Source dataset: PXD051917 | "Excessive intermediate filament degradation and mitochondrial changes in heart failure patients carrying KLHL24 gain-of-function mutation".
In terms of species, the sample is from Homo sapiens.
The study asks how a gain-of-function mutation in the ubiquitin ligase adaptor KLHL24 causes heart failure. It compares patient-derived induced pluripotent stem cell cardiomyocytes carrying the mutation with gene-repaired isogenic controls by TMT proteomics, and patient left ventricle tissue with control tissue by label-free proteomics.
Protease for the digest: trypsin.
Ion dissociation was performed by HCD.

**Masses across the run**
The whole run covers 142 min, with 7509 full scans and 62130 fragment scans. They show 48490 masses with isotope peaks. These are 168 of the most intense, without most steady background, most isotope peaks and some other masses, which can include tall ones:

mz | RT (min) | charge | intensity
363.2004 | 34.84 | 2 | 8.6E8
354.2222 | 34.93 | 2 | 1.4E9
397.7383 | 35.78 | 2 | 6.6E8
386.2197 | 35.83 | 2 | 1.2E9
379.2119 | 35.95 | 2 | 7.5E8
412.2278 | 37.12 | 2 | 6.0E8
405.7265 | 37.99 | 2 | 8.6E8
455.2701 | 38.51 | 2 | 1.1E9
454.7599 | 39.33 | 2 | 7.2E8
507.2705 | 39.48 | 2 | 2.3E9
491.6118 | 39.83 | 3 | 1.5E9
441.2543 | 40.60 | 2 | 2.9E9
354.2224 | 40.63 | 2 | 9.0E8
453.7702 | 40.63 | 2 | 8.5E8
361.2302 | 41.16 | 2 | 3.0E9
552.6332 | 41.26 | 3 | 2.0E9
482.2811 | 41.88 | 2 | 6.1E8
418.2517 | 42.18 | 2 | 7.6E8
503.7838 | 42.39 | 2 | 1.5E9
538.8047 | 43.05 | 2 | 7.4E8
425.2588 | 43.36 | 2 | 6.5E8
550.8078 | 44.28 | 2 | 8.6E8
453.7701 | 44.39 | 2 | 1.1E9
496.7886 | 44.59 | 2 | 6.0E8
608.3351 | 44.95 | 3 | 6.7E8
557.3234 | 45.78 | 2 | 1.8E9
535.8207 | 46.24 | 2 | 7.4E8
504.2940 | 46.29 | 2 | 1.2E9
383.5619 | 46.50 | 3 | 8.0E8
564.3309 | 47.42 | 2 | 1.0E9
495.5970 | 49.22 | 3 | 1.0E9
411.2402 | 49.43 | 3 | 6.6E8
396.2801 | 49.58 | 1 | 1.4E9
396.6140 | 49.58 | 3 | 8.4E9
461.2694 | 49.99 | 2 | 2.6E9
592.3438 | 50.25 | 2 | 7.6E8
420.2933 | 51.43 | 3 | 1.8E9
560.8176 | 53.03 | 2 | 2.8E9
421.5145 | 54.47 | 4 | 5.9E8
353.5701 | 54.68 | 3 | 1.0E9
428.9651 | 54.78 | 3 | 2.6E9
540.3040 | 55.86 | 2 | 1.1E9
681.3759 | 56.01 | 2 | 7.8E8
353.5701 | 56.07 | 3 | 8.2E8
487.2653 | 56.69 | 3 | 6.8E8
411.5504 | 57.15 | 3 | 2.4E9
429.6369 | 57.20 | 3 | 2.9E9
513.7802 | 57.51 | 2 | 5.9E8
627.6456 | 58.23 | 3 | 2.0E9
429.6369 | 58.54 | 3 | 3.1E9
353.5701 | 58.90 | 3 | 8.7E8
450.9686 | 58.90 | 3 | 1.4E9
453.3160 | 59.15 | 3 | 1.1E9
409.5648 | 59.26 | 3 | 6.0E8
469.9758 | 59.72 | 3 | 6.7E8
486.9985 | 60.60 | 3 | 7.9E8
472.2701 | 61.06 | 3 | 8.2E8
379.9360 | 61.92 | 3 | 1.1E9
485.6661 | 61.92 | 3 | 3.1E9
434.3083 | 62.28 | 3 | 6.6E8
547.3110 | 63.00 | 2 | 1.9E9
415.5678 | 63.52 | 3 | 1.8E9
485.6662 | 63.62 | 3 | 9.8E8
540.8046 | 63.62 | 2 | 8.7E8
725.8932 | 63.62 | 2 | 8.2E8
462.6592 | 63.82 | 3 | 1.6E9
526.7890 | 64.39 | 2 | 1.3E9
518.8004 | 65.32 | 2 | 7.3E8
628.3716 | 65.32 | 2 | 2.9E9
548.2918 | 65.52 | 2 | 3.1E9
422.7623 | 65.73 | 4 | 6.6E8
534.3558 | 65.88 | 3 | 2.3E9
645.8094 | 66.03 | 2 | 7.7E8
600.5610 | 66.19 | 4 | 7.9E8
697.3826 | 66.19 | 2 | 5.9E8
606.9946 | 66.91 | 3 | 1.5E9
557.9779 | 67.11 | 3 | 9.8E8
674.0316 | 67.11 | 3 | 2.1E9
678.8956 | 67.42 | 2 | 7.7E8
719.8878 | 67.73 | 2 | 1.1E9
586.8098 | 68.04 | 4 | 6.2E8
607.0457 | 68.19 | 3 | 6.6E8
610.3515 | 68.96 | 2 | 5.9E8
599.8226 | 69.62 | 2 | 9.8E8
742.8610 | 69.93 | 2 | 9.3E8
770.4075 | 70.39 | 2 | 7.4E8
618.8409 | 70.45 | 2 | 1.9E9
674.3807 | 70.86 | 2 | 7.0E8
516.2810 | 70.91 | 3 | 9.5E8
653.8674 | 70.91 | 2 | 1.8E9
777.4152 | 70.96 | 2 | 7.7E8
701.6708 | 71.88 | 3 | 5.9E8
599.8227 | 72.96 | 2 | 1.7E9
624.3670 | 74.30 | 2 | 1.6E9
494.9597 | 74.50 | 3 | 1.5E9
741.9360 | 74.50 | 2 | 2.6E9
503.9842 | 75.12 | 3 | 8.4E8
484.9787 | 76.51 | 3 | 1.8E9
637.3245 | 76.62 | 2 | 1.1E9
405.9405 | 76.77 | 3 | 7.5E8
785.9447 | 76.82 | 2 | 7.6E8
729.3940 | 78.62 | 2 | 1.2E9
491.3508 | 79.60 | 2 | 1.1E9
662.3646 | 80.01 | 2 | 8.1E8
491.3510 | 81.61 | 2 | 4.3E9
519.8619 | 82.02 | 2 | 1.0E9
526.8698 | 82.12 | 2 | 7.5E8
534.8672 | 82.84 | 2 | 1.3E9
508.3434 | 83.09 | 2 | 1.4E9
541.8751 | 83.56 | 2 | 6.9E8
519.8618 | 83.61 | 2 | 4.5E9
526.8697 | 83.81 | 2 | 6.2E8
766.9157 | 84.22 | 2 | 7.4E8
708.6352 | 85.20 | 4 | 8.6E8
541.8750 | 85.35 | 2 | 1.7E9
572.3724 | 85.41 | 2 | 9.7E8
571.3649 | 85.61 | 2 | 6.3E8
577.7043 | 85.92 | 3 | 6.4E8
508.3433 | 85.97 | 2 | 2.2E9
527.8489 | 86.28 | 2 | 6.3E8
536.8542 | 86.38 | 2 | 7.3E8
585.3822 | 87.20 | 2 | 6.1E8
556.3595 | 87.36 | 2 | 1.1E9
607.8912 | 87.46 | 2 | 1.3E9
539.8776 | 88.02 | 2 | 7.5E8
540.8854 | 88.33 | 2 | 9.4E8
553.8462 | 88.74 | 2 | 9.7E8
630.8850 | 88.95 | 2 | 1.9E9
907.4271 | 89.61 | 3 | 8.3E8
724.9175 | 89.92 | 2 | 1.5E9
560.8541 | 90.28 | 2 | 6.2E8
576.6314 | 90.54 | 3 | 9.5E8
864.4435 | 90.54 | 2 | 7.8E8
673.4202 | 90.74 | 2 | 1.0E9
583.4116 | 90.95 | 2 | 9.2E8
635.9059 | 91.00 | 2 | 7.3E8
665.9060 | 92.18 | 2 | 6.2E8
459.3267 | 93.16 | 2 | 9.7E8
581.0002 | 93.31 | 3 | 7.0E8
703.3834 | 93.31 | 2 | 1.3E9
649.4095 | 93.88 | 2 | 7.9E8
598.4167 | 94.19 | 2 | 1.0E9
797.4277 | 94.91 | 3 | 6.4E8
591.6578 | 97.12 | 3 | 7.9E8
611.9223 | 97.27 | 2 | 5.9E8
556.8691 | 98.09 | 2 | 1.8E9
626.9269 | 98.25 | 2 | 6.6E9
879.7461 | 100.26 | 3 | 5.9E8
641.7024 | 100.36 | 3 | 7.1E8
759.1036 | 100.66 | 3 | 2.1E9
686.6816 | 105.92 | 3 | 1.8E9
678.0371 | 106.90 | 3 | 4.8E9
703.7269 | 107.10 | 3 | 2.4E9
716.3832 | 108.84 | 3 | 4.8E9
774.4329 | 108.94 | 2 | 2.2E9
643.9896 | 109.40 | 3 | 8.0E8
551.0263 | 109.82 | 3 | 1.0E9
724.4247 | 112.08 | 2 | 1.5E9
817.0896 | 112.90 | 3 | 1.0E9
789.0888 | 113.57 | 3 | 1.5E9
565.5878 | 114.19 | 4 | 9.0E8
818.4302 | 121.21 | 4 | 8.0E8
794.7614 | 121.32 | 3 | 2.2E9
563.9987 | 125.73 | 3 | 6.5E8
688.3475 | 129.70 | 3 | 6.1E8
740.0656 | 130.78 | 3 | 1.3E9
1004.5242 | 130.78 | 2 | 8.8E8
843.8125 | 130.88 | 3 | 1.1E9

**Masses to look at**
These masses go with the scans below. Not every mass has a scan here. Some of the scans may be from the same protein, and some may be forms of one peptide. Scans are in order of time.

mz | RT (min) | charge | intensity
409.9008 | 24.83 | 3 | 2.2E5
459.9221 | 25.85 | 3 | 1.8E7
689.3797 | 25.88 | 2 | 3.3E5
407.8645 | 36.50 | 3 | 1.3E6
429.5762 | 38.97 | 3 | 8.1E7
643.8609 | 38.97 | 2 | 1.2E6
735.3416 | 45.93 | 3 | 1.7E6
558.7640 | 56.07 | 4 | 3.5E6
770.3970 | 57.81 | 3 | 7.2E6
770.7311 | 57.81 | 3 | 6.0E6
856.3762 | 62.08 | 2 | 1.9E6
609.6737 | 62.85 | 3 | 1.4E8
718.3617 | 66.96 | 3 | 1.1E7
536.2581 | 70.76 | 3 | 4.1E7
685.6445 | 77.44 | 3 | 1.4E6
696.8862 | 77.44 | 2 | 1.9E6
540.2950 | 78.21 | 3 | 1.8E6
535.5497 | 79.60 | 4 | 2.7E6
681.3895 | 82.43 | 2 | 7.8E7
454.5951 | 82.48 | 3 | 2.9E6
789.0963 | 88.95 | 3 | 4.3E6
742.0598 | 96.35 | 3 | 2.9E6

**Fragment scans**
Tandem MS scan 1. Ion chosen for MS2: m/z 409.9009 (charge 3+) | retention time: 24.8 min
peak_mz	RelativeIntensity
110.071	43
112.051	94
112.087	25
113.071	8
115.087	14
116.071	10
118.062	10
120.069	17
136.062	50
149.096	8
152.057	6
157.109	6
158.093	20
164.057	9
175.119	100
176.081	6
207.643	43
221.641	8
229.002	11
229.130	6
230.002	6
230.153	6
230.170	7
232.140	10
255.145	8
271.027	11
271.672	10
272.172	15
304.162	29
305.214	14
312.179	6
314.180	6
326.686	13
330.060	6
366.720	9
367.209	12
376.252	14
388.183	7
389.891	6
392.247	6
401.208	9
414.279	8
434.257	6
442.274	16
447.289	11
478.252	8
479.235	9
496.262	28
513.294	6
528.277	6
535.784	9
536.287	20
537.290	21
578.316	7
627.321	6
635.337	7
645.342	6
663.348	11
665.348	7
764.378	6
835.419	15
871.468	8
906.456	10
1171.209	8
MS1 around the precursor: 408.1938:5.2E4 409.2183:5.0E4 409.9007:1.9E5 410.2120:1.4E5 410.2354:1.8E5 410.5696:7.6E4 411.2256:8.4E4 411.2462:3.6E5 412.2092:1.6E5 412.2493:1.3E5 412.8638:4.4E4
Top candidate: [+304.2071]-AAERPSHR
Certainty: 99%
From: Synaptojanin-2 (SYNJ2, O15056)
Ions assigned: y1 175.12; imm. H 110.07; y4 496.26; imm. R-NH3 112.09; y1-NH3 158.09; y7-NH3 835.42; b1 376.25; whole tag 305.21; y5²⁺ 326.69; b2 447.29; y4-NH3 479.24; b4²⁺ 366.72; y4-H2O 478.25; y5-NH3 635.34; y2 312.18; y6-NH3 764.38; y1-H2O 157.11

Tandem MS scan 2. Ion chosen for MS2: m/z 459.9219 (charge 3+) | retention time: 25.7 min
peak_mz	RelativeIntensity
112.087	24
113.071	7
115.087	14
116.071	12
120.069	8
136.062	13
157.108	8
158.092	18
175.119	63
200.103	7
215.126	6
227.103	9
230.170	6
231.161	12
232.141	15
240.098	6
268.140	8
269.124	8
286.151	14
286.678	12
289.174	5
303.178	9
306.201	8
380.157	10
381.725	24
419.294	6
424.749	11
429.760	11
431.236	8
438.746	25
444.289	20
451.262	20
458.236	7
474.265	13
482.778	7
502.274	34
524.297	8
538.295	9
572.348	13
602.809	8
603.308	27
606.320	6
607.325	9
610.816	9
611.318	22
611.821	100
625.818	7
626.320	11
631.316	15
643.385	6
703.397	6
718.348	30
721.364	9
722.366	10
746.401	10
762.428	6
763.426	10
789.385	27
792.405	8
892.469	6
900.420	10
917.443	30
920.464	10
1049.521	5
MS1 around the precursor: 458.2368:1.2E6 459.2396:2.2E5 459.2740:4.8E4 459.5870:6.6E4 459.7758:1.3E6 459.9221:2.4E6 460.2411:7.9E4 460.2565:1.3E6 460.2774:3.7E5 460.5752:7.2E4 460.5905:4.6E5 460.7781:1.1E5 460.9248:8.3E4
Top candidate: [+304.2071]-RQASEAQQR
Certainty: 99%
From: Laminin subunit beta-2 (LAMB2, P55268)
Ions assigned: y1 175.12; y4 502.27; y8 917.44; y6 718.35; y7 789.39; b5²⁺ 438.75; imm. R-NH3 112.09; y1-NH3 158.09; y5 631.32; y2-NH3 286.15; b6²⁺ 474.27; b2-NH3 572.35; b1²⁺ 231.16; b2-NH3²⁺ 286.68; y8-NH3 900.42; b7²⁺ 538.30; y2 303.18; y1-H2O 157.11; y3 431.24; b3-NH3 643.39

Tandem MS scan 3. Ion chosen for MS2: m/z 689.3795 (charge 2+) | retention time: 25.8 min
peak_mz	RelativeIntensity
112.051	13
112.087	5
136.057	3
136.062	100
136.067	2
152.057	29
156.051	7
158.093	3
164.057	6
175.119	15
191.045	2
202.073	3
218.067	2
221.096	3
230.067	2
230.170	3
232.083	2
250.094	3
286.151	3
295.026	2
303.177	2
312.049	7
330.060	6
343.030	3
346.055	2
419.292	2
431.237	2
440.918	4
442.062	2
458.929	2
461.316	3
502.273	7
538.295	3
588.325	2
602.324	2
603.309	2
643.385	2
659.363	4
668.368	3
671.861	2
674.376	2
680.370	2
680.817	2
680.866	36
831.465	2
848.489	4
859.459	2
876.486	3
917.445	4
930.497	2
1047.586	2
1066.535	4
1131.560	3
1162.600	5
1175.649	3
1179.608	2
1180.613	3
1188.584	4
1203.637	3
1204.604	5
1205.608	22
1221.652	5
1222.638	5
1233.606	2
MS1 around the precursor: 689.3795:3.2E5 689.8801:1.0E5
Same neutral mass as scan 2, in a different charge state and at about the same time. Recurring here: that scan's b7²⁺, y1, y2, y3, y4 and y8.
Top candidate: [+304.2071]-RQASEAQQR
Certainty: 99%
From: Laminin subunit beta-2 (LAMB2, P55268)
Ions assigned: precursor-NH3²⁺ 680.87; y1 175.12; y4 502.27; imm. R-NH3 112.09; y8 917.45; a5 848.49; b7²⁺ 538.30; y1-NH3 158.09; b5 876.49; y2-NH3 286.15; b1 461.32; a8 1175.65; b8 1203.64; b5-NH3 859.46; precursor-H2O²⁺ 680.37; b6-NH3 930.50; b8²⁺ 602.32; b3-NH3 643.39; y3 431.24; y2 303.18

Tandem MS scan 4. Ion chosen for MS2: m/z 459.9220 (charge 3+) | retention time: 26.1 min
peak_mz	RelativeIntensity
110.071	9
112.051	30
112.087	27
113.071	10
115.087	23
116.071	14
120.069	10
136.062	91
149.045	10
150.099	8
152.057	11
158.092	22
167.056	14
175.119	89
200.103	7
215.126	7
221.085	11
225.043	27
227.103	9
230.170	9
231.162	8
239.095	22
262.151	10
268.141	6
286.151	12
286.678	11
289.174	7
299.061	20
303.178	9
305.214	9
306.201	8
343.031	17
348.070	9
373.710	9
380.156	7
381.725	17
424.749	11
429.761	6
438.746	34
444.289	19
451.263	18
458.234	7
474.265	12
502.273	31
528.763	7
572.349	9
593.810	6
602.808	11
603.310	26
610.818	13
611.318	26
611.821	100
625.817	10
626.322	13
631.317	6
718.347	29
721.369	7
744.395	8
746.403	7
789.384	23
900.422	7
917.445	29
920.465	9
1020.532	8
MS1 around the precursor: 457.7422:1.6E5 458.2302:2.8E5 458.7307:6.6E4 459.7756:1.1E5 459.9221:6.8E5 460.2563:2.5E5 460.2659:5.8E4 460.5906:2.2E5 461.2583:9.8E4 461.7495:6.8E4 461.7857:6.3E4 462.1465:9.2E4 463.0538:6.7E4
Same neutral mass as scan 3, at another charge and at about the same time. Shared peaks include that scan's y1, y2, y4 and y8.
Top candidate: [+304.2071]-RQASEAQQR
Certainty: 99%
From: Laminin subunit beta-2 (LAMB2, P55268)
Ions assigned: y1 175.12; b5²⁺ 438.75; y4 502.27; y8 917.45; y6 718.35; imm. R-NH3 112.09; y7 789.38; y1-NH3 158.09; y2-NH3 286.15; b6²⁺ 474.27; b2-NH3²⁺ 286.68; y2 303.18; b2-NH3 572.35; whole tag 305.21; b1²⁺ 231.16; y8-NH3 900.42; b8-NH3²⁺ 593.81; y5 631.32

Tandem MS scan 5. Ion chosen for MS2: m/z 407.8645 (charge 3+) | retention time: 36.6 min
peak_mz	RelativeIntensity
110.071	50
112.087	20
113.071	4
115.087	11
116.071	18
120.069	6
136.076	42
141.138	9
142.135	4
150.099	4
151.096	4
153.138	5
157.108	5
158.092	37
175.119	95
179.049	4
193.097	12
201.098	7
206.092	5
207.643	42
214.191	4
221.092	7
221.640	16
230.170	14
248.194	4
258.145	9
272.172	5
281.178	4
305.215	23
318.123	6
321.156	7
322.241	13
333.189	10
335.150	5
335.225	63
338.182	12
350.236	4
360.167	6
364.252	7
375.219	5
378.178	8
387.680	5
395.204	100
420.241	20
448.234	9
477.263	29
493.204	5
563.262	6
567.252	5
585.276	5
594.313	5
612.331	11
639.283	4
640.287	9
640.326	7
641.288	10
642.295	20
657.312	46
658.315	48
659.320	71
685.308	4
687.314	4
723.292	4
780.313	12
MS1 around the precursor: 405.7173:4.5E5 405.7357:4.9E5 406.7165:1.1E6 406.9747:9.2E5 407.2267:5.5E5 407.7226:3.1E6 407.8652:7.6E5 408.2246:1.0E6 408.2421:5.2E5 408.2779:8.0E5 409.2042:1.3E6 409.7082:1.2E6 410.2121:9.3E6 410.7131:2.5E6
Top candidate: [+304.2071]-HGC[+57.0215]DIC[+57.0215]R
Certainty: 99%
From: Cysteine-rich motor neuron 1 protein (CRIM1, Q9NZV1)
Ions assigned: y1 175.12; b3 659.32; imm. H 110.07; y1-NH3 158.09; whole tag 305.22; imm. R-NH3 112.09; b1²⁺ 221.64; y6 780.31; y3 448.23; y4 563.26; y2-NH3 318.12; b4²⁺ 387.68; y1-H2O 157.11; y2 335.15; y5 723.29

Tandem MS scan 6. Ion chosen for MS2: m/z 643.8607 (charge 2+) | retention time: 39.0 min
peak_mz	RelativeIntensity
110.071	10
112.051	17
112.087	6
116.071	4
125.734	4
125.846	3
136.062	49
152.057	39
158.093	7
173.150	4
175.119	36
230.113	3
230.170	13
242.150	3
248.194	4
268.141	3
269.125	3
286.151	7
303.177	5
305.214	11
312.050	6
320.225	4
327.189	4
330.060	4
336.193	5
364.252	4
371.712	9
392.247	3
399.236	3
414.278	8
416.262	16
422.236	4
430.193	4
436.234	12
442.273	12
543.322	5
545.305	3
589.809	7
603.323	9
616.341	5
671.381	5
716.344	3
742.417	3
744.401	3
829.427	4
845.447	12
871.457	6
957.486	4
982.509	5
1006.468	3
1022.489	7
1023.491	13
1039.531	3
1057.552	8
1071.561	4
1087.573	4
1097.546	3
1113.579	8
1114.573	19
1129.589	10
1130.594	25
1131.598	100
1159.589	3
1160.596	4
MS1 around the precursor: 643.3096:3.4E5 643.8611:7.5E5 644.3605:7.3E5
Top candidate: [+304.2071]-HTQAELQR
Certainty: 99%
From: Laminin subunit beta-2 (LAMB2, P55268)
Ions assigned: y1 175.12; y3 416.26; b5²⁺ 436.23; b1 442.27; y7 845.45; whole tag 305.21; imm. H 110.07; b4²⁺ 371.71; a1 414.28; y2-NH3 286.15; y1-NH3 158.09; b5 871.46; imm. R-NH3 112.09; b2 543.32; b3 671.38; y5 616.34; y2 303.18; internal TQAE 430.19; y4 545.31; b4 742.42; y6 744.40; y3-NH3 399.24

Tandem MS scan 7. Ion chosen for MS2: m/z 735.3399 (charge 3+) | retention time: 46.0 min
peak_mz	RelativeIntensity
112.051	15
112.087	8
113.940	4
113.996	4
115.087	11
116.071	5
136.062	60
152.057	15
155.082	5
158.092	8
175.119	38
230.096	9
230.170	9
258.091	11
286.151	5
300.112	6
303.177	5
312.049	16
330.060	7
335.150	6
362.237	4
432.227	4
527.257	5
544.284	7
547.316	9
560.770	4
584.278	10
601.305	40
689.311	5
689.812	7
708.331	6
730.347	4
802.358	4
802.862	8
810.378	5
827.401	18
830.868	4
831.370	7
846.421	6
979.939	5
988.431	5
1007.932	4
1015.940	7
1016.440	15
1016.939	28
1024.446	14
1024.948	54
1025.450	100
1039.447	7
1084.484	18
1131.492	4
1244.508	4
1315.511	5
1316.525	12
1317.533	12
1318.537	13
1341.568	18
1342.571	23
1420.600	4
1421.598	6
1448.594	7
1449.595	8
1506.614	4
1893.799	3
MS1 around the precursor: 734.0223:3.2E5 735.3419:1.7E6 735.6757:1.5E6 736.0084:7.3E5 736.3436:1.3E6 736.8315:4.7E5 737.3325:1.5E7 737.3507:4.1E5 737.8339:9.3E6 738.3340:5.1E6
Top candidate: [+304.2071]-GGQC[+57.0215]RPC[+57.0215]PC[+57.0215]PEGPGSQR
Certainty: 99%
From: Laminin subunit beta-2 (LAMB2, P55268)
Ions assigned: y6 601.31; y1 175.12; y12+i 1342.57; y12 1341.57; y10 1084.48; y8 827.40; y6-NH3 584.28; b3 547.32; imm. R-NH3 112.09; b11²⁺+i 802.86; y1-NH3 158.09; y5 544.28; b12²⁺+i 831.37; b9²⁺+i 689.81; b5-NH3 846.42; b9²⁺ 689.31; y5-NH3 527.26; y8-NH3 810.38; y2-NH3 286.15; y2 303.18; b7²⁺ 560.77; y11 1244.51; b1 362.24; b11²⁺ 802.36; b12²⁺ 830.87; b5²⁺ 432.23; y7 730.35

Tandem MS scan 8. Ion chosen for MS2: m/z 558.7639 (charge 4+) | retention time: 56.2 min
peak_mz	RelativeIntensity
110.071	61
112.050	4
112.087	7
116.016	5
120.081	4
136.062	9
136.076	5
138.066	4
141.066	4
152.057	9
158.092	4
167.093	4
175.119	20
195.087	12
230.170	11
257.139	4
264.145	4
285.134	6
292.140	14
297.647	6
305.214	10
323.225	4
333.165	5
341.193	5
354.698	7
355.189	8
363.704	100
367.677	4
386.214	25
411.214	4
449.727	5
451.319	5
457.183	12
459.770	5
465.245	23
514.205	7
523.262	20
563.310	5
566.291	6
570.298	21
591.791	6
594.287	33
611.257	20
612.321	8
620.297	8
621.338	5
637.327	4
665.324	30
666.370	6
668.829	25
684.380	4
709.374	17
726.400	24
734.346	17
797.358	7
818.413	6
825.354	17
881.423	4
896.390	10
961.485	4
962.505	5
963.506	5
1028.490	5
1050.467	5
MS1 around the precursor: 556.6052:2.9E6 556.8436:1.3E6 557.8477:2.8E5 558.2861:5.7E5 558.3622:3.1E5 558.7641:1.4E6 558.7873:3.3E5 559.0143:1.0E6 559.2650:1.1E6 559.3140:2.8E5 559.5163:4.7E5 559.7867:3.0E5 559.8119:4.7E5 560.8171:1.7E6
Top candidate: [+304.2071]-C[+57.0215]EAC[+57.0215]APGHFGDPSRPGGR
Certainty: 99%
From: Laminin subunit beta-2 (LAMB2, P55268)
Ions assigned: y7²⁺ 363.70; imm. H 110.07; b2 594.29; b3 665.32; y13²⁺ 668.83; y4 386.21; y7 726.40; b1 465.25; y1 175.12; internal PGHFGD 611.26; y10²⁺ 523.26; y7-NH3 709.37; b4 825.35; internal PGH 292.14; internal GH 195.09; internal HFGD 457.18; b5 896.39; whole tag 305.21; y12²⁺ 620.30; y7-NH3²⁺ 355.19; y6-NH3 612.32; y7-H2O²⁺ 354.70; a4 797.36; imm. R-NH3 112.09; y11²⁺ 591.79; internal HF 285.13; a2 566.29; b7 1050.47; internal PSR 341.19; y9²⁺ 449.73; y10-NH3 1028.49; internal GH-CO 167.09; a3 637.33; internal HF-CO 257.14; imm. F 120.08; y9-NH3 881.42; y1-NH3 158.09

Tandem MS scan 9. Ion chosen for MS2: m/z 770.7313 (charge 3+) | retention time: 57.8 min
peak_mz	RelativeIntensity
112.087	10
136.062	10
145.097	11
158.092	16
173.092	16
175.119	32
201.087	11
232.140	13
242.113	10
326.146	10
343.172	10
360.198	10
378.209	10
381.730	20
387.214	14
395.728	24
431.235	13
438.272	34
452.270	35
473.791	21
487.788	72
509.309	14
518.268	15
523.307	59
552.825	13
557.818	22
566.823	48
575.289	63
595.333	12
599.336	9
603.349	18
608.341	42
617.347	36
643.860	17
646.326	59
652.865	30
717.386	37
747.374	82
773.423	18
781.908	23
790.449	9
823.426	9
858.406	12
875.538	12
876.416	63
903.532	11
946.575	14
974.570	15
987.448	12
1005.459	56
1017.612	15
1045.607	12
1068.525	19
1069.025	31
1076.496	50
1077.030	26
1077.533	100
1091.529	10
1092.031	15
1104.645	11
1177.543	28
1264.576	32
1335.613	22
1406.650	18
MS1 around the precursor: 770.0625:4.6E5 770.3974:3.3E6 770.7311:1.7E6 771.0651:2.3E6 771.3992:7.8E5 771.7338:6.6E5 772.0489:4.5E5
Top candidate: [+304.2071]-RAGNSLAASTAEETAGSAQGR picked at isotope +1
Certainty: 99%
From: Laminin subunit beta-2 (LAMB2, P55268)
Ions assigned: y8 747.37; b7²⁺ 487.79; y9 876.42; y6 575.29; y7 646.33; b8²⁺ 523.31; y10 1005.46; y11 1076.50; b9²⁺ 566.82; b10-H2O²⁺ 608.34; b12²⁺ 717.39; b10²⁺ 617.35; b6²⁺ 452.27; y1 175.12; y13 1264.58; b11²⁺ 652.87; y12 1177.54; b5²⁺ 395.73; b13²⁺ 781.91; y14 1335.61; b9-H2O²⁺ 557.82; b5-NH3 773.42; y15 1406.65; b11-H2O²⁺ 643.86; internal TA 173.09; y1-NH3 158.09; b7 974.57; a8 1017.61; y5 518.27; a7 946.58; b5-NH3²⁺ 387.21; y4 431.24; y2 232.14; a6 875.54; b8 1045.61; y10-H2O 987.45; y9-H2O 858.41; internal AE 201.09; internal TA-CO 145.10; b6 903.53; imm. R-NH3 112.09; y3-NH3 343.17; y3 360.20; b5 790.45; b14-H2O²⁺ 823.43

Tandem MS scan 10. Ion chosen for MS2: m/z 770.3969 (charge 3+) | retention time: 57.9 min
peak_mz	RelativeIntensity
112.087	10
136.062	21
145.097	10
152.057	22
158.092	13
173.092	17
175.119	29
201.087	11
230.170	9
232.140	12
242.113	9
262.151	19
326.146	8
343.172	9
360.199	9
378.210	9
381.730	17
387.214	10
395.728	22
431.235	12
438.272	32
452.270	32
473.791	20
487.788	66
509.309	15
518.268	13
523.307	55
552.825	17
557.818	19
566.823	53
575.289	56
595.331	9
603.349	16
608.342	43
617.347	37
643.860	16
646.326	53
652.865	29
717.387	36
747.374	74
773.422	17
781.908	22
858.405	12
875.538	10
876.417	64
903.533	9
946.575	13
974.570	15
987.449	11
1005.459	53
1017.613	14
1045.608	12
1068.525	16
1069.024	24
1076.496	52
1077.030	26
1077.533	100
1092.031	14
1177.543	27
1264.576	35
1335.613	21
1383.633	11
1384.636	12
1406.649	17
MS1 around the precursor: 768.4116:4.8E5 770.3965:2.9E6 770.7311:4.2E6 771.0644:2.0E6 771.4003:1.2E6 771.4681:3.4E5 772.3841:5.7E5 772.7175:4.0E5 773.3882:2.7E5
Top candidate: [+304.2071]-RAGNSLAASTAEETAGSAQGR
Certainty: 99%
From: Laminin subunit beta-2 (LAMB2, P55268)
Ions assigned: y8 747.37; b7²⁺ 487.79; y9 876.42; y6 575.29; b8²⁺ 523.31; b9²⁺ 566.82; y7 646.33; y10 1005.46; y11 1076.50; b10-H2O²⁺ 608.34; b10²⁺ 617.35; b12²⁺ 717.39; y13 1264.58; b6²⁺ 452.27; y1 175.12; b11²⁺ 652.87; y12 1177.54; b13²⁺ 781.91; b5²⁺ 395.73; y14 1335.61; b9-H2O²⁺ 557.82; b5-NH3 773.42; internal TA 173.09; y15 1406.65; b11-H2O²⁺ 643.86; b7 974.57; a8 1017.61; y1-NH3 158.09; y5 518.27; a7 946.58; b8 1045.61; y4 431.24; y2 232.14; y9-H2O 858.41; internal AE 201.09; y10-H2O 987.45; b5-NH3²⁺ 387.21; imm. R-NH3 112.09; a6 875.54; internal TA-CO 145.10; y3 360.20; b6 903.53; y3-NH3 343.17

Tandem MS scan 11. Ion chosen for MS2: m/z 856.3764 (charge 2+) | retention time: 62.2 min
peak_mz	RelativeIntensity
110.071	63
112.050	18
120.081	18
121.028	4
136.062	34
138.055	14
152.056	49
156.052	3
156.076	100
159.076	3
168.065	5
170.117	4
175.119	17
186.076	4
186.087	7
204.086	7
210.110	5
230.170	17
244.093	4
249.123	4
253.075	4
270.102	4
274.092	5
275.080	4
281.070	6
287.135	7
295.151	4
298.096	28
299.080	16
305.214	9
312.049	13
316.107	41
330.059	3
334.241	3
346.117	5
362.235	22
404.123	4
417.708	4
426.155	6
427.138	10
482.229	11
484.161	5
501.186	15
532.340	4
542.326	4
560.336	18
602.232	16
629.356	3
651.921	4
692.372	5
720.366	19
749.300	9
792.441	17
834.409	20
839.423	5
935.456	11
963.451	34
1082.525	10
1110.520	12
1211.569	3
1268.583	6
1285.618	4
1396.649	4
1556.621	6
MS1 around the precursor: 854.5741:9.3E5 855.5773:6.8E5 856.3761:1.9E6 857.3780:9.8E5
Top candidate: [+304.2071]-GPTC[+57.0215]NEFTGQC[+57.0215]H
Certainty: 99%
From: Laminin subunit beta-2 (LAMB2, P55268)
Ions assigned: y1 156.08; imm. H 110.07; y2 316.11; b6 963.45; y2-H2O 298.10; b1 362.24; b5 834.41; b4 720.37; b3 560.34; imm. F 120.08; y5 602.23; y4 501.19; b7 1110.52; a6 935.46; y3-NH3 427.14; a7 1082.53; whole tag 305.21; y6 749.30; internal TGQ 287.14; internal GQ 186.09; y3-H2O 426.16; b9 1268.58; a4 692.37; internal GQC[+57.0215] 346.12; y4-NH3 484.16; b10 1396.65; internal C[+57.0215]N 275.08; a3 532.34; internal C[+57.0215]NE 404.12; internal FT 249.12; internal NE 244.09; b3-H2O 542.33; b8 1211.57; internal TG 159.08; a1 334.24

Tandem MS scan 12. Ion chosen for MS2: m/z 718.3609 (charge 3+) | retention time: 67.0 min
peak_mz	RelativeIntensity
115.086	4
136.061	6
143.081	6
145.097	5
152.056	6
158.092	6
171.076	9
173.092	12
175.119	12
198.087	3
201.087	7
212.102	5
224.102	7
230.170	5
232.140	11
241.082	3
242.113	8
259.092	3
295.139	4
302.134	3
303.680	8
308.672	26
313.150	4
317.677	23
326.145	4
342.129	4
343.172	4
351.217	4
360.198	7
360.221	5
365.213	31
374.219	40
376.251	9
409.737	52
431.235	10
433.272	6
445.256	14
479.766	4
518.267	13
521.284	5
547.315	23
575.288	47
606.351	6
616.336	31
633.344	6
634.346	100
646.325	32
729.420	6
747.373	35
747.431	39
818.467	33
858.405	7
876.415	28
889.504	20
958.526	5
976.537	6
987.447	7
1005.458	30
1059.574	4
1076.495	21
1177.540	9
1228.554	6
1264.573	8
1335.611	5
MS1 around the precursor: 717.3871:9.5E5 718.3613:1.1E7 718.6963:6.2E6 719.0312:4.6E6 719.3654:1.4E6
Compared with scan 10, the neutral mass is about 156.11 Da lighter. The peaks in common include scan 10's y7, y8, y9, y10, y11, y12, y13 and y14. Shifted by that mass: scan 10's b6 to 747.43 (b5 here), b7 to 818.47 (b6 here), b8 to 889.50 (b7 here).
Top candidate: [+304.2071]-AGNSLAASTAEETAGSAQGR
Certainty: 99%
From: Laminin subunit beta-2 (LAMB2, P55268)
Ions assigned: b4 634.35; y6 575.29; b5 747.43; y8 747.37; b6 818.47; y7 646.33; b4-H2O 616.34; y10 1005.46; y9 876.42; b3 547.32; y11 1076.50; b7 889.50; y5 518.27; y1 175.12; internal TA 173.09; y2 232.14; y4 431.24; y12 1177.54; b1 376.25; y13 1264.57; y10-H2O 987.45; internal AE 201.09; y3 360.20; y9-H2O 858.41; b8 976.54; a4 606.35; b2 433.27; y1-NH3 158.09; b5-H2O 729.42; internal AA 143.08; internal TA-CO 145.10; y14 1335.61; b8-H2O 958.53; internal AA-CO 115.09; y3-NH3 343.17; b9-H2O 1059.57; internal EE 259.09; internal EE-H2O 241.08; internal TAE 302.13

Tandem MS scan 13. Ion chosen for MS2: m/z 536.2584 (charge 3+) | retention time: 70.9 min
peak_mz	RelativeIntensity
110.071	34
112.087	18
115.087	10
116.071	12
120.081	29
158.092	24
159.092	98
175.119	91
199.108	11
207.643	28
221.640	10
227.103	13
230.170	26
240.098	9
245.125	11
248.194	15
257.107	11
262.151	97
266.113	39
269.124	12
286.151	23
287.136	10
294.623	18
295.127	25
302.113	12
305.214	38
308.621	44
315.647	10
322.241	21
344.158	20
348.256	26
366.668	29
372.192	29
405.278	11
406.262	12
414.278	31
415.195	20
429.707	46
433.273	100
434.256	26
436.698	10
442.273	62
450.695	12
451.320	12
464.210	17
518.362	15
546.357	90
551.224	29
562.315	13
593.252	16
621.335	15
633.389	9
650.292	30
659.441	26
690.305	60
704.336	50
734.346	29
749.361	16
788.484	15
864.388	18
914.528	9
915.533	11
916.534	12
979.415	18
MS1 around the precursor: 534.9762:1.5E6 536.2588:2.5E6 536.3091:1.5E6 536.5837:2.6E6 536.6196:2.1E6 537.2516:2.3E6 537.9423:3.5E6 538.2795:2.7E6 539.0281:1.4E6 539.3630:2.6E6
Top candidate: [+304.2071]-HWDDVVC[+57.0215]ESR
Certainty: 99%
From: Laminin subunit beta-2 (LAMB2, P55268)
Ions assigned: imm. W 159.09; y2 262.15; y1 175.12; b1 442.27; b4²⁺ 429.71; whole tag 305.21; imm. H 110.07; a1 414.28; y5 650.29; y6-NH3²⁺ 366.67; b3²⁺ 372.19; y4 551.22; y1-NH3 158.09; y7 864.39; y8 979.42; imm. R-NH3 112.09; y6 749.36; y2-NH3 245.13; b1²⁺ 221.64
Probable co-eluting peptide: [+304.2071]-QLLEQPESDSR, 3+, precursor 535.95. Ions: y4 464.21; b2 546.36; y5 593.25; b3 659.44; y6 690.31; b4 788.48

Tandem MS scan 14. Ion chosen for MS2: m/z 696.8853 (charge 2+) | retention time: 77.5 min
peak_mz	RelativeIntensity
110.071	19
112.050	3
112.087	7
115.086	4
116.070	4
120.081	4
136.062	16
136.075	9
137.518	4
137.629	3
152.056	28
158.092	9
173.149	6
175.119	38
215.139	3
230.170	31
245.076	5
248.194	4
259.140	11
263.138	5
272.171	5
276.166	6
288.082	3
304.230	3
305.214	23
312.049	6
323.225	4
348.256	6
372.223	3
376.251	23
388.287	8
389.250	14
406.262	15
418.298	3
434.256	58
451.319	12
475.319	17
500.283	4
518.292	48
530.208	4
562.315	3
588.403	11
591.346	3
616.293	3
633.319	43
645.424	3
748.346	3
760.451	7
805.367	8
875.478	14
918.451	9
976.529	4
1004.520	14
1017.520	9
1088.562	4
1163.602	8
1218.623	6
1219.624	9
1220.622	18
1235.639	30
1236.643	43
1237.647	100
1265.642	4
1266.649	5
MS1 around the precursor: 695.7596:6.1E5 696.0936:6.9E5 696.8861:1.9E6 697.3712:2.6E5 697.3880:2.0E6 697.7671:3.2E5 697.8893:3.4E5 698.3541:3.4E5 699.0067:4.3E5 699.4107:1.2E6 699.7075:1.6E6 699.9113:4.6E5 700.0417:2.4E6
Top candidate: [+304.2071]-AVLGDDEITR
Certainty: 99%
From: Disks large homolog 1 (DLG1, Q12959)
Ions assigned: y4 518.29; y5 633.32; y1 175.12; whole tag 305.21; b1 376.25; b2 475.32; b6 875.48; b7 1004.52; y3 389.25; y2-NH3 259.14; b3 588.40; y9 1017.52; y8 918.45; y1-NH3 158.09; y7 805.37; imm. R-NH3 112.09; b5 760.45; y2 276.17; a1 348.26; a7 976.53; y4-H2O 500.28; internal GDD 288.08; y3-NH3 372.22; b4 645.42; y6 748.35; y5-NH3 616.29

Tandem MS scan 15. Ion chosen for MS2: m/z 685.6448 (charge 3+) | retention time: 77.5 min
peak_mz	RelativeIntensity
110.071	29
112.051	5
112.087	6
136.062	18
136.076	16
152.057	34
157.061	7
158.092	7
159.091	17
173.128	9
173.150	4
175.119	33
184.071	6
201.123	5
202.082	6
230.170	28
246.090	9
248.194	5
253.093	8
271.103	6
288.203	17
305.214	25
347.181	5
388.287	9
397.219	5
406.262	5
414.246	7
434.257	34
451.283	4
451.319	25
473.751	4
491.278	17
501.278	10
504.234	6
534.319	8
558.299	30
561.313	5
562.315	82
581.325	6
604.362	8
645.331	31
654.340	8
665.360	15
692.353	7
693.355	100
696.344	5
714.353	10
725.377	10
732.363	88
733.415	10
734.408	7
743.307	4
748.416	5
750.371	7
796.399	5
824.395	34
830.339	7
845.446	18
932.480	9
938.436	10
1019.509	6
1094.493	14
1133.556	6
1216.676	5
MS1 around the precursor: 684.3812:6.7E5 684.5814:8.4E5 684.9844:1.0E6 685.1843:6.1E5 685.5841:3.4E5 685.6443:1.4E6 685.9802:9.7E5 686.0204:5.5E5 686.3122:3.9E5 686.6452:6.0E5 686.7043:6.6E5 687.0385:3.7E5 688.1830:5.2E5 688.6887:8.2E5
Top candidate: [+304.2071]-EQMMNSSISSGSGS[+79.9663]LR
Certainty: 90%
Competing matches: [+304.2071]-EQMMNSSISSGS[+79.9663]GSLR, probability 10%
Localization is not certain.
From: Disks large homolog 1 (DLG1, Q12959)
Ions assigned, taking the likeliest candidate: b3 693.36; y8-H3PO4 732.36; b2 562.32; b4 824.40; b1 434.26; y1 175.12; y7-H3PO4 645.33; y6-H3PO4 558.30; whole tag 305.21; y9-H3PO4 845.45; y2 288.20; a3 665.36; b7-H2O 1094.49; y5-H3PO4 501.28; b5 938.44; internal MN 246.09; y10-H3PO4 932.48; internal SI-CO 173.13; a2 534.32; y1-NH3 158.09; y4-H3PO4 414.25; y8 830.34; internal NS-H2O 184.07; y12-H3PO4 1133.56; internal NS 202.08; y11-H3PO4 1019.51; imm. R-NH3 112.09; a1 406.26; internal SI 201.12; a4 796.40; y7 743.31

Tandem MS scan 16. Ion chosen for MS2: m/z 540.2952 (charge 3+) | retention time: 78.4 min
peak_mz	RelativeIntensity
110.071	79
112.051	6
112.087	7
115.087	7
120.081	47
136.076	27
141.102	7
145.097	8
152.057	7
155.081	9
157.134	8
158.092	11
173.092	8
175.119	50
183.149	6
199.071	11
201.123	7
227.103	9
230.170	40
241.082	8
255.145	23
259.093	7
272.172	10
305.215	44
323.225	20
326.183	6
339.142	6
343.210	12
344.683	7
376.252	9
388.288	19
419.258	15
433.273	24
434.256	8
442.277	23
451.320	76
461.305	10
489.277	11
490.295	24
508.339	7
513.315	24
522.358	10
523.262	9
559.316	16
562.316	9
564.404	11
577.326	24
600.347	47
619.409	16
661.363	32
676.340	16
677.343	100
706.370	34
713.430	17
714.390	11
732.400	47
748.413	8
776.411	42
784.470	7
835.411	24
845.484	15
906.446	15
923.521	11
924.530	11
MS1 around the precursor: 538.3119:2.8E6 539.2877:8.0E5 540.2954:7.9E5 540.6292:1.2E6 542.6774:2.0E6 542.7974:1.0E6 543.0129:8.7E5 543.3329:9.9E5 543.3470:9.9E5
Top candidate: [+304.2071]-GGASEEALSAVAPR
Certainty: 99%
From: Synaptojanin-2 (SYNJ2, O15056)
Ions assigned: y1 175.12; y6 600.35; whole tag 305.22; b5 706.37; b4 577.33; b6 835.41; b3 490.30; y5 513.32; y2-NH3 255.15; y4 442.28; y7 713.43; b4-H2O 559.32; b7 906.45; b2 419.26; y3 343.21; y1-NH3 158.09; y2 272.17; imm. R-NH3 112.09; y8 784.47; y3-NH3 326.18
Probable co-eluting peptide: [+304.2071]-QEDVIATANLSR, 3+, precursor 540.97. Ions: y4 489.28; b2 562.32; y6 661.36; b3 677.34; y7 732.40; b4 776.41; y8 845.48

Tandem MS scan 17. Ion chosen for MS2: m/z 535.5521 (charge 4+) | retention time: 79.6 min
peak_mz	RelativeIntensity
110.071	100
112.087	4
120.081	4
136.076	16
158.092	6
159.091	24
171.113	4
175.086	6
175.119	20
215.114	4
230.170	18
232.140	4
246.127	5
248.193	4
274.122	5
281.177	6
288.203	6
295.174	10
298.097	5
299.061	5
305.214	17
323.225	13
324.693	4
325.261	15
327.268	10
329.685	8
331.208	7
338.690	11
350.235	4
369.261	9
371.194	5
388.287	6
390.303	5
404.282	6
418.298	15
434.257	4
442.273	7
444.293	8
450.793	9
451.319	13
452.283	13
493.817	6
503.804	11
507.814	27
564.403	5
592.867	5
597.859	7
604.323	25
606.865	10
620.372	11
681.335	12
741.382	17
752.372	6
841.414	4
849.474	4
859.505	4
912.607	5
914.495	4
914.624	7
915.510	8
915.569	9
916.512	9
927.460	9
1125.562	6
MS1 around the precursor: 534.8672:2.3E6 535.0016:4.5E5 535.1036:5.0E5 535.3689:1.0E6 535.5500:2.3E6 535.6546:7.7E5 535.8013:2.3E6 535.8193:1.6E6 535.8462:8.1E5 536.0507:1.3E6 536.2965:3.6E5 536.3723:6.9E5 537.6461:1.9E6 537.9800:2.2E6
Top candidate: [+304.2071]-K[+304.2071]YNPTWHC[+57.0215]IVGR
Certainty: 99%
From: Dynein light chain 1, cytoplasmic (DYNLL1, P63167) (or a close relative)
Ions assigned: imm. H 110.07; b3²⁺ 507.81; y5 604.32; imm. W 159.09; y1 175.12; y6 741.38; whole tag 305.21; imm. Y 136.08; b5²⁺ 606.87; y7 927.46; b1²⁺ 369.26; b2²⁺ 450.79; y4 444.29; y3 331.21; b5-H2O²⁺ 597.86; y9 1125.56; y1-NH3 158.09; y6²⁺ 371.19; internal C[+57.0215]I-CO 246.13; internal HC[+57.0215] 298.10; internal C[+57.0215]I 274.12; y2 232.14; y2-NH3 215.11; imm. R-NH3 112.09

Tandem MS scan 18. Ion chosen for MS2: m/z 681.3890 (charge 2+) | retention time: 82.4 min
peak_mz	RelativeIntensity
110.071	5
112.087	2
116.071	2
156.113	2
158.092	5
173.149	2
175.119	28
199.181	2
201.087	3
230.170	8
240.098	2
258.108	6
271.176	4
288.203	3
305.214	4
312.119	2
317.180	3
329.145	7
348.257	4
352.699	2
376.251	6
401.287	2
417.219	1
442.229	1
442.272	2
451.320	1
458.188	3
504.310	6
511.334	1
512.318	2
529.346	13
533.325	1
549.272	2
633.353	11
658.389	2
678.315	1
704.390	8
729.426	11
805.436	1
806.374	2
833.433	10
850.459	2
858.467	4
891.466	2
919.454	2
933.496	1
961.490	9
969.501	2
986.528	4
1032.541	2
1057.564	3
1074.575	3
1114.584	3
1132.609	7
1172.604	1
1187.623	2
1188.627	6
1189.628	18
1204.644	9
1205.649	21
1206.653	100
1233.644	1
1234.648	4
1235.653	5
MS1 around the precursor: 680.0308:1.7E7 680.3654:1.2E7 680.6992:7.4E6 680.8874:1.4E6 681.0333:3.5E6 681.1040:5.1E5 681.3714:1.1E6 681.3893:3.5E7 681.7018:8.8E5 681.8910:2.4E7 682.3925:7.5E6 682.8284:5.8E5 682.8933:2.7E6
Top candidate: [+304.2071]-AQEAEQLLR
Certainty: 99%
From: Laminin subunit beta-2 (LAMB2, P55268)
Ions assigned: y1 175.12; y4 529.35; y6 729.43; b3 633.35; b5 833.43; b6 961.49; b4 704.39; internal QEA 329.15; b1 376.25; b2 504.31; y1-NH3 158.09; y8 986.53; y2-NH3 271.18; whole tag 305.21; y7 858.47; a1 348.26; y2 288.20; internal QEAE 458.19; b7 1074.58; y3 401.29; imm. R-NH3 112.09; y8-NH3 969.50; y5 658.39; y4-NH3 512.32; a6 933.50; y4-H2O 511.33; a5 805.44; internal AEQL 442.23

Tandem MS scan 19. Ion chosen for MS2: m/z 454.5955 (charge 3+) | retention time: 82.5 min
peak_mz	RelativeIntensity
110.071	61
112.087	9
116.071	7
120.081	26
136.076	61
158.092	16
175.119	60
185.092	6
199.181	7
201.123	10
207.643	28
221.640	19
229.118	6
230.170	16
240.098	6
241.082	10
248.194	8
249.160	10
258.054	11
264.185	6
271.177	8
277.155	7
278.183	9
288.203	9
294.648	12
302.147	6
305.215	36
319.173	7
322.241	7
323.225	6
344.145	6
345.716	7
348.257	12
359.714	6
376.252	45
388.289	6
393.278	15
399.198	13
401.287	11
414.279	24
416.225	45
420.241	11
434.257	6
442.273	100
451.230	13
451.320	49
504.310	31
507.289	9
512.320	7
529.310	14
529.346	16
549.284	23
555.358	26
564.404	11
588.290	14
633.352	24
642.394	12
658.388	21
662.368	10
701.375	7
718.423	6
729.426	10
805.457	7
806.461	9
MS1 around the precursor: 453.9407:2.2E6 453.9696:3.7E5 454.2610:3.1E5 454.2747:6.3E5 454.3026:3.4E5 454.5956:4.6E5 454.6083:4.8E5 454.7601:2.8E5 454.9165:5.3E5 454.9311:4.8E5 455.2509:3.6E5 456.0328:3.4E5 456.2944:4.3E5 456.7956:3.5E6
The same neutral mass as scan 18, in a different charge state and at about the same time. The peaks in common include that scan's b2, b3, y1, y2, y3, y4, y5 and y6.
Top candidate: [+304.2071]-AQEAEQLLR
Certainty: 99%
From: Laminin subunit beta-2 (LAMB2, P55268)
Ions assigned: y1 175.12; b1 376.25; whole tag 305.22; b2 504.31; b3 633.35; y5 658.39; y4 529.35; y1-NH3 158.09; a1 348.26; y3 401.29; y6 729.43; y2 288.20; imm. R-NH3 112.09; y2-NH3 271.18; y4-NH3 512.32
Probable co-eluting peptide: [+304.2071]-HIYLLPSGR, 3+, precursor 453.94. Ions: y3 319.17; y4 416.23; y5 529.31; b2 555.36; y6 642.39; b3 718.42; y7 805.46

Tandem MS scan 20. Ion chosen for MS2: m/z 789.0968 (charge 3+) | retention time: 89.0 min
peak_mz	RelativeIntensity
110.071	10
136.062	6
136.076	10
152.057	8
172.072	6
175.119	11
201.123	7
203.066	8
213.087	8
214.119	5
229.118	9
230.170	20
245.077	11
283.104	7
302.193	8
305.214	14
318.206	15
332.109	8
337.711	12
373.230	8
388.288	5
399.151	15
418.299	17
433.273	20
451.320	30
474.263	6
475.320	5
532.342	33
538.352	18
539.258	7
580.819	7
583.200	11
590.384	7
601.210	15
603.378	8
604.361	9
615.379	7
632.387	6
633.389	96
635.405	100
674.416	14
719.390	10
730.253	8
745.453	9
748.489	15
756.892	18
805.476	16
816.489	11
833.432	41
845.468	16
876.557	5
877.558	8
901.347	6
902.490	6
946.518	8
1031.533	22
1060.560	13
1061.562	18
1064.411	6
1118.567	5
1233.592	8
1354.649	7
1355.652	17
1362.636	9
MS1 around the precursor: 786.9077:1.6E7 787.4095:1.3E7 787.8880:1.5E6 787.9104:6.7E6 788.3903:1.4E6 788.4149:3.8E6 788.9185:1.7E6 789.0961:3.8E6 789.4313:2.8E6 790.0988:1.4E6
Top candidate: [+304.2071]-QVTPDGESDEVGVIPSK[+304.2071]
Certainty: 99%
From: Disks large homolog 1 (DLG1, Q12959)
Ions assigned: y3 635.41; b3 633.39; b2 532.34; y1 451.32; b7 1031.53; b1 433.27; y2 538.35; b5 845.47; y3²⁺ 318.21; internal PDGE 399.15; y4 748.49; internal PDGESD 601.21; whole tag 305.21; internal DE 245.08; internal EV 229.12; b10 1362.64; internal PD 213.09; b9 1233.59; internal ESD 332.11; internal SD 203.07; b3-H2O 615.38; internal VT 201.12; b6 902.49; b8 1118.57

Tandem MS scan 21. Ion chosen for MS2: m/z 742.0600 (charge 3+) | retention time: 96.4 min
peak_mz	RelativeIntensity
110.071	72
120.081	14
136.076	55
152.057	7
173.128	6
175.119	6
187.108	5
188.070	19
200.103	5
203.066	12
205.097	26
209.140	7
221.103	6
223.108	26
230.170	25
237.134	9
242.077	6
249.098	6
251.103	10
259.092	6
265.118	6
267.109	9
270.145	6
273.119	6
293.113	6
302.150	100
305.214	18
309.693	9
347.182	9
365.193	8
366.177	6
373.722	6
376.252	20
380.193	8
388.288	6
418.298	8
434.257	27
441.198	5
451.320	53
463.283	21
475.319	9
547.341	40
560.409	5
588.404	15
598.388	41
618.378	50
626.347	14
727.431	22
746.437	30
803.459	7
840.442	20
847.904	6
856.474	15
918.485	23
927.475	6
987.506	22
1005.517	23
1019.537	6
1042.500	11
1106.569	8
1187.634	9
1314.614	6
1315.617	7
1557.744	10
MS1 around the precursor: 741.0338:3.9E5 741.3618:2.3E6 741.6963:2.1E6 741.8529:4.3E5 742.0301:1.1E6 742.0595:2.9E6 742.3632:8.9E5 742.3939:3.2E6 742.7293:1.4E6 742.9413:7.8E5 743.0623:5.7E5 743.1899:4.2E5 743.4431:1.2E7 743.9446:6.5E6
Top candidate: [+304.2071]-EIAQGDSISYEEFK[+304.2071]
Certainty: 99%
From: Lysophosphatidylcholine acyltransferase 2 (LPCAT2, Q7L5N7)
Ions assigned: imm. Y 136.08; y1 451.32; b3 618.38; y2 598.39; b2 547.34; b4 746.44; b1 434.26; internal SY-CO 223.11; b6 918.49; b7 1005.52; y3 727.43; b7-H2O 987.51; whole tag 305.21; y4 856.47; imm. F 120.08; internal DS 203.07; internal SY 251.10; y6 1106.57; b5 803.46; y5 1019.54; internal EE 259.09; internal YE 293.11; internal YE-CO 265.12; internal AQ 200.10

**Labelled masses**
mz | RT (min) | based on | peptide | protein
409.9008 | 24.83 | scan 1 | [+304.2071]-AAERPSHR | SYNJ2
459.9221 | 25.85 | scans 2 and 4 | [+304.2071]-RQASEAQQR | LAMB2
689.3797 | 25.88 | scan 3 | [+304.2071]-RQASEAQQR | LAMB2
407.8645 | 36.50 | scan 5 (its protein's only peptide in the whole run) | [+304.2071]-HGC[+57.0215]DIC[+57.0215]R | CRIM1 (rests on one peptide)
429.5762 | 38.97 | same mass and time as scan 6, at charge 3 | [+304.2071]-HTQAELQR | LAMB2
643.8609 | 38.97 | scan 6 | [+304.2071]-HTQAELQR | LAMB2
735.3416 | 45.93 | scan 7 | [+304.2071]-GGQC[+57.0215]RPC[+57.0215]PC[+57.0215]PEGPGSQR | LAMB2
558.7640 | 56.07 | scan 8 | [+304.2071]-C[+57.0215]EAC[+57.0215]APGHFGDPSRPGGR | LAMB2
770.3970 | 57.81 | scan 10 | [+304.2071]-RAGNSLAASTAEETAGSAQGR | LAMB2
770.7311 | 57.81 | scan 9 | [+304.2071]-RAGNSLAASTAEETAGSAQGR picked at isotope +1 | LAMB2
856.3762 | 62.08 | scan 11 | [+304.2071]-GPTC[+57.0215]NEFTGQC[+57.0215]H | LAMB2
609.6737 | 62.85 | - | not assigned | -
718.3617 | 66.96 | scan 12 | [+304.2071]-AGNSLAASTAEETAGSAQGR | LAMB2
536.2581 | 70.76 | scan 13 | [+304.2071]-HWDDVVC[+57.0215]ESR | LAMB2
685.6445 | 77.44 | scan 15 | [+304.2071]-EQMMNSSISSGSGS[+79.9663]LR (site uncertain) | DLG1
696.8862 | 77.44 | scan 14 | [+304.2071]-AVLGDDEITR | DLG1
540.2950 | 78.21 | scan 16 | [+304.2071]-GGASEEALSAVAPR | SYNJ2
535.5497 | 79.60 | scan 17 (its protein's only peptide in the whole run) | [+304.2071]-K[+304.2071]YNPTWHC[+57.0215]IVGR | DYNLL1 (or a close relative) (rests on one peptide)
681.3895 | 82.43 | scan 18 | [+304.2071]-AQEAEQLLR | LAMB2
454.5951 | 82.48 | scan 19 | [+304.2071]-AQEAEQLLR | LAMB2
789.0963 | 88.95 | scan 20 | [+304.2071]-QVTPDGESDEVGVIPSK[+304.2071] | DLG1
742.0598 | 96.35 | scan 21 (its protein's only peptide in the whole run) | [+304.2071]-EIAQGDSISYEEFK[+304.2071] | LPCAT2 (rests on one peptide)

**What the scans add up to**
- Scans 1 and 16: 2 peptides of Synaptojanin-2 (SYNJ2, O15056). These scans cover residues 1188-1201 and 1297-1304 of its 1496 residues.
- Scans 2, 3, 4, 6, 7, 8, 9, 10, 11, 12, 13, 18 and 19: 9 peptides of Laminin subunit beta-2 (LAMB2, P55268). These scans cover residues 196-205, 921-937, 965-982, 1104-1115, 1458-1465, 1482-1490 and 1674-1703 of its 1798 residues.
- Scans 14, 15 and 20: 3 peptides of Disks large homolog 1 (DLG1, Q12959). These scans cover residues 453-462, 562-577 and 628-644 of its 904 residues.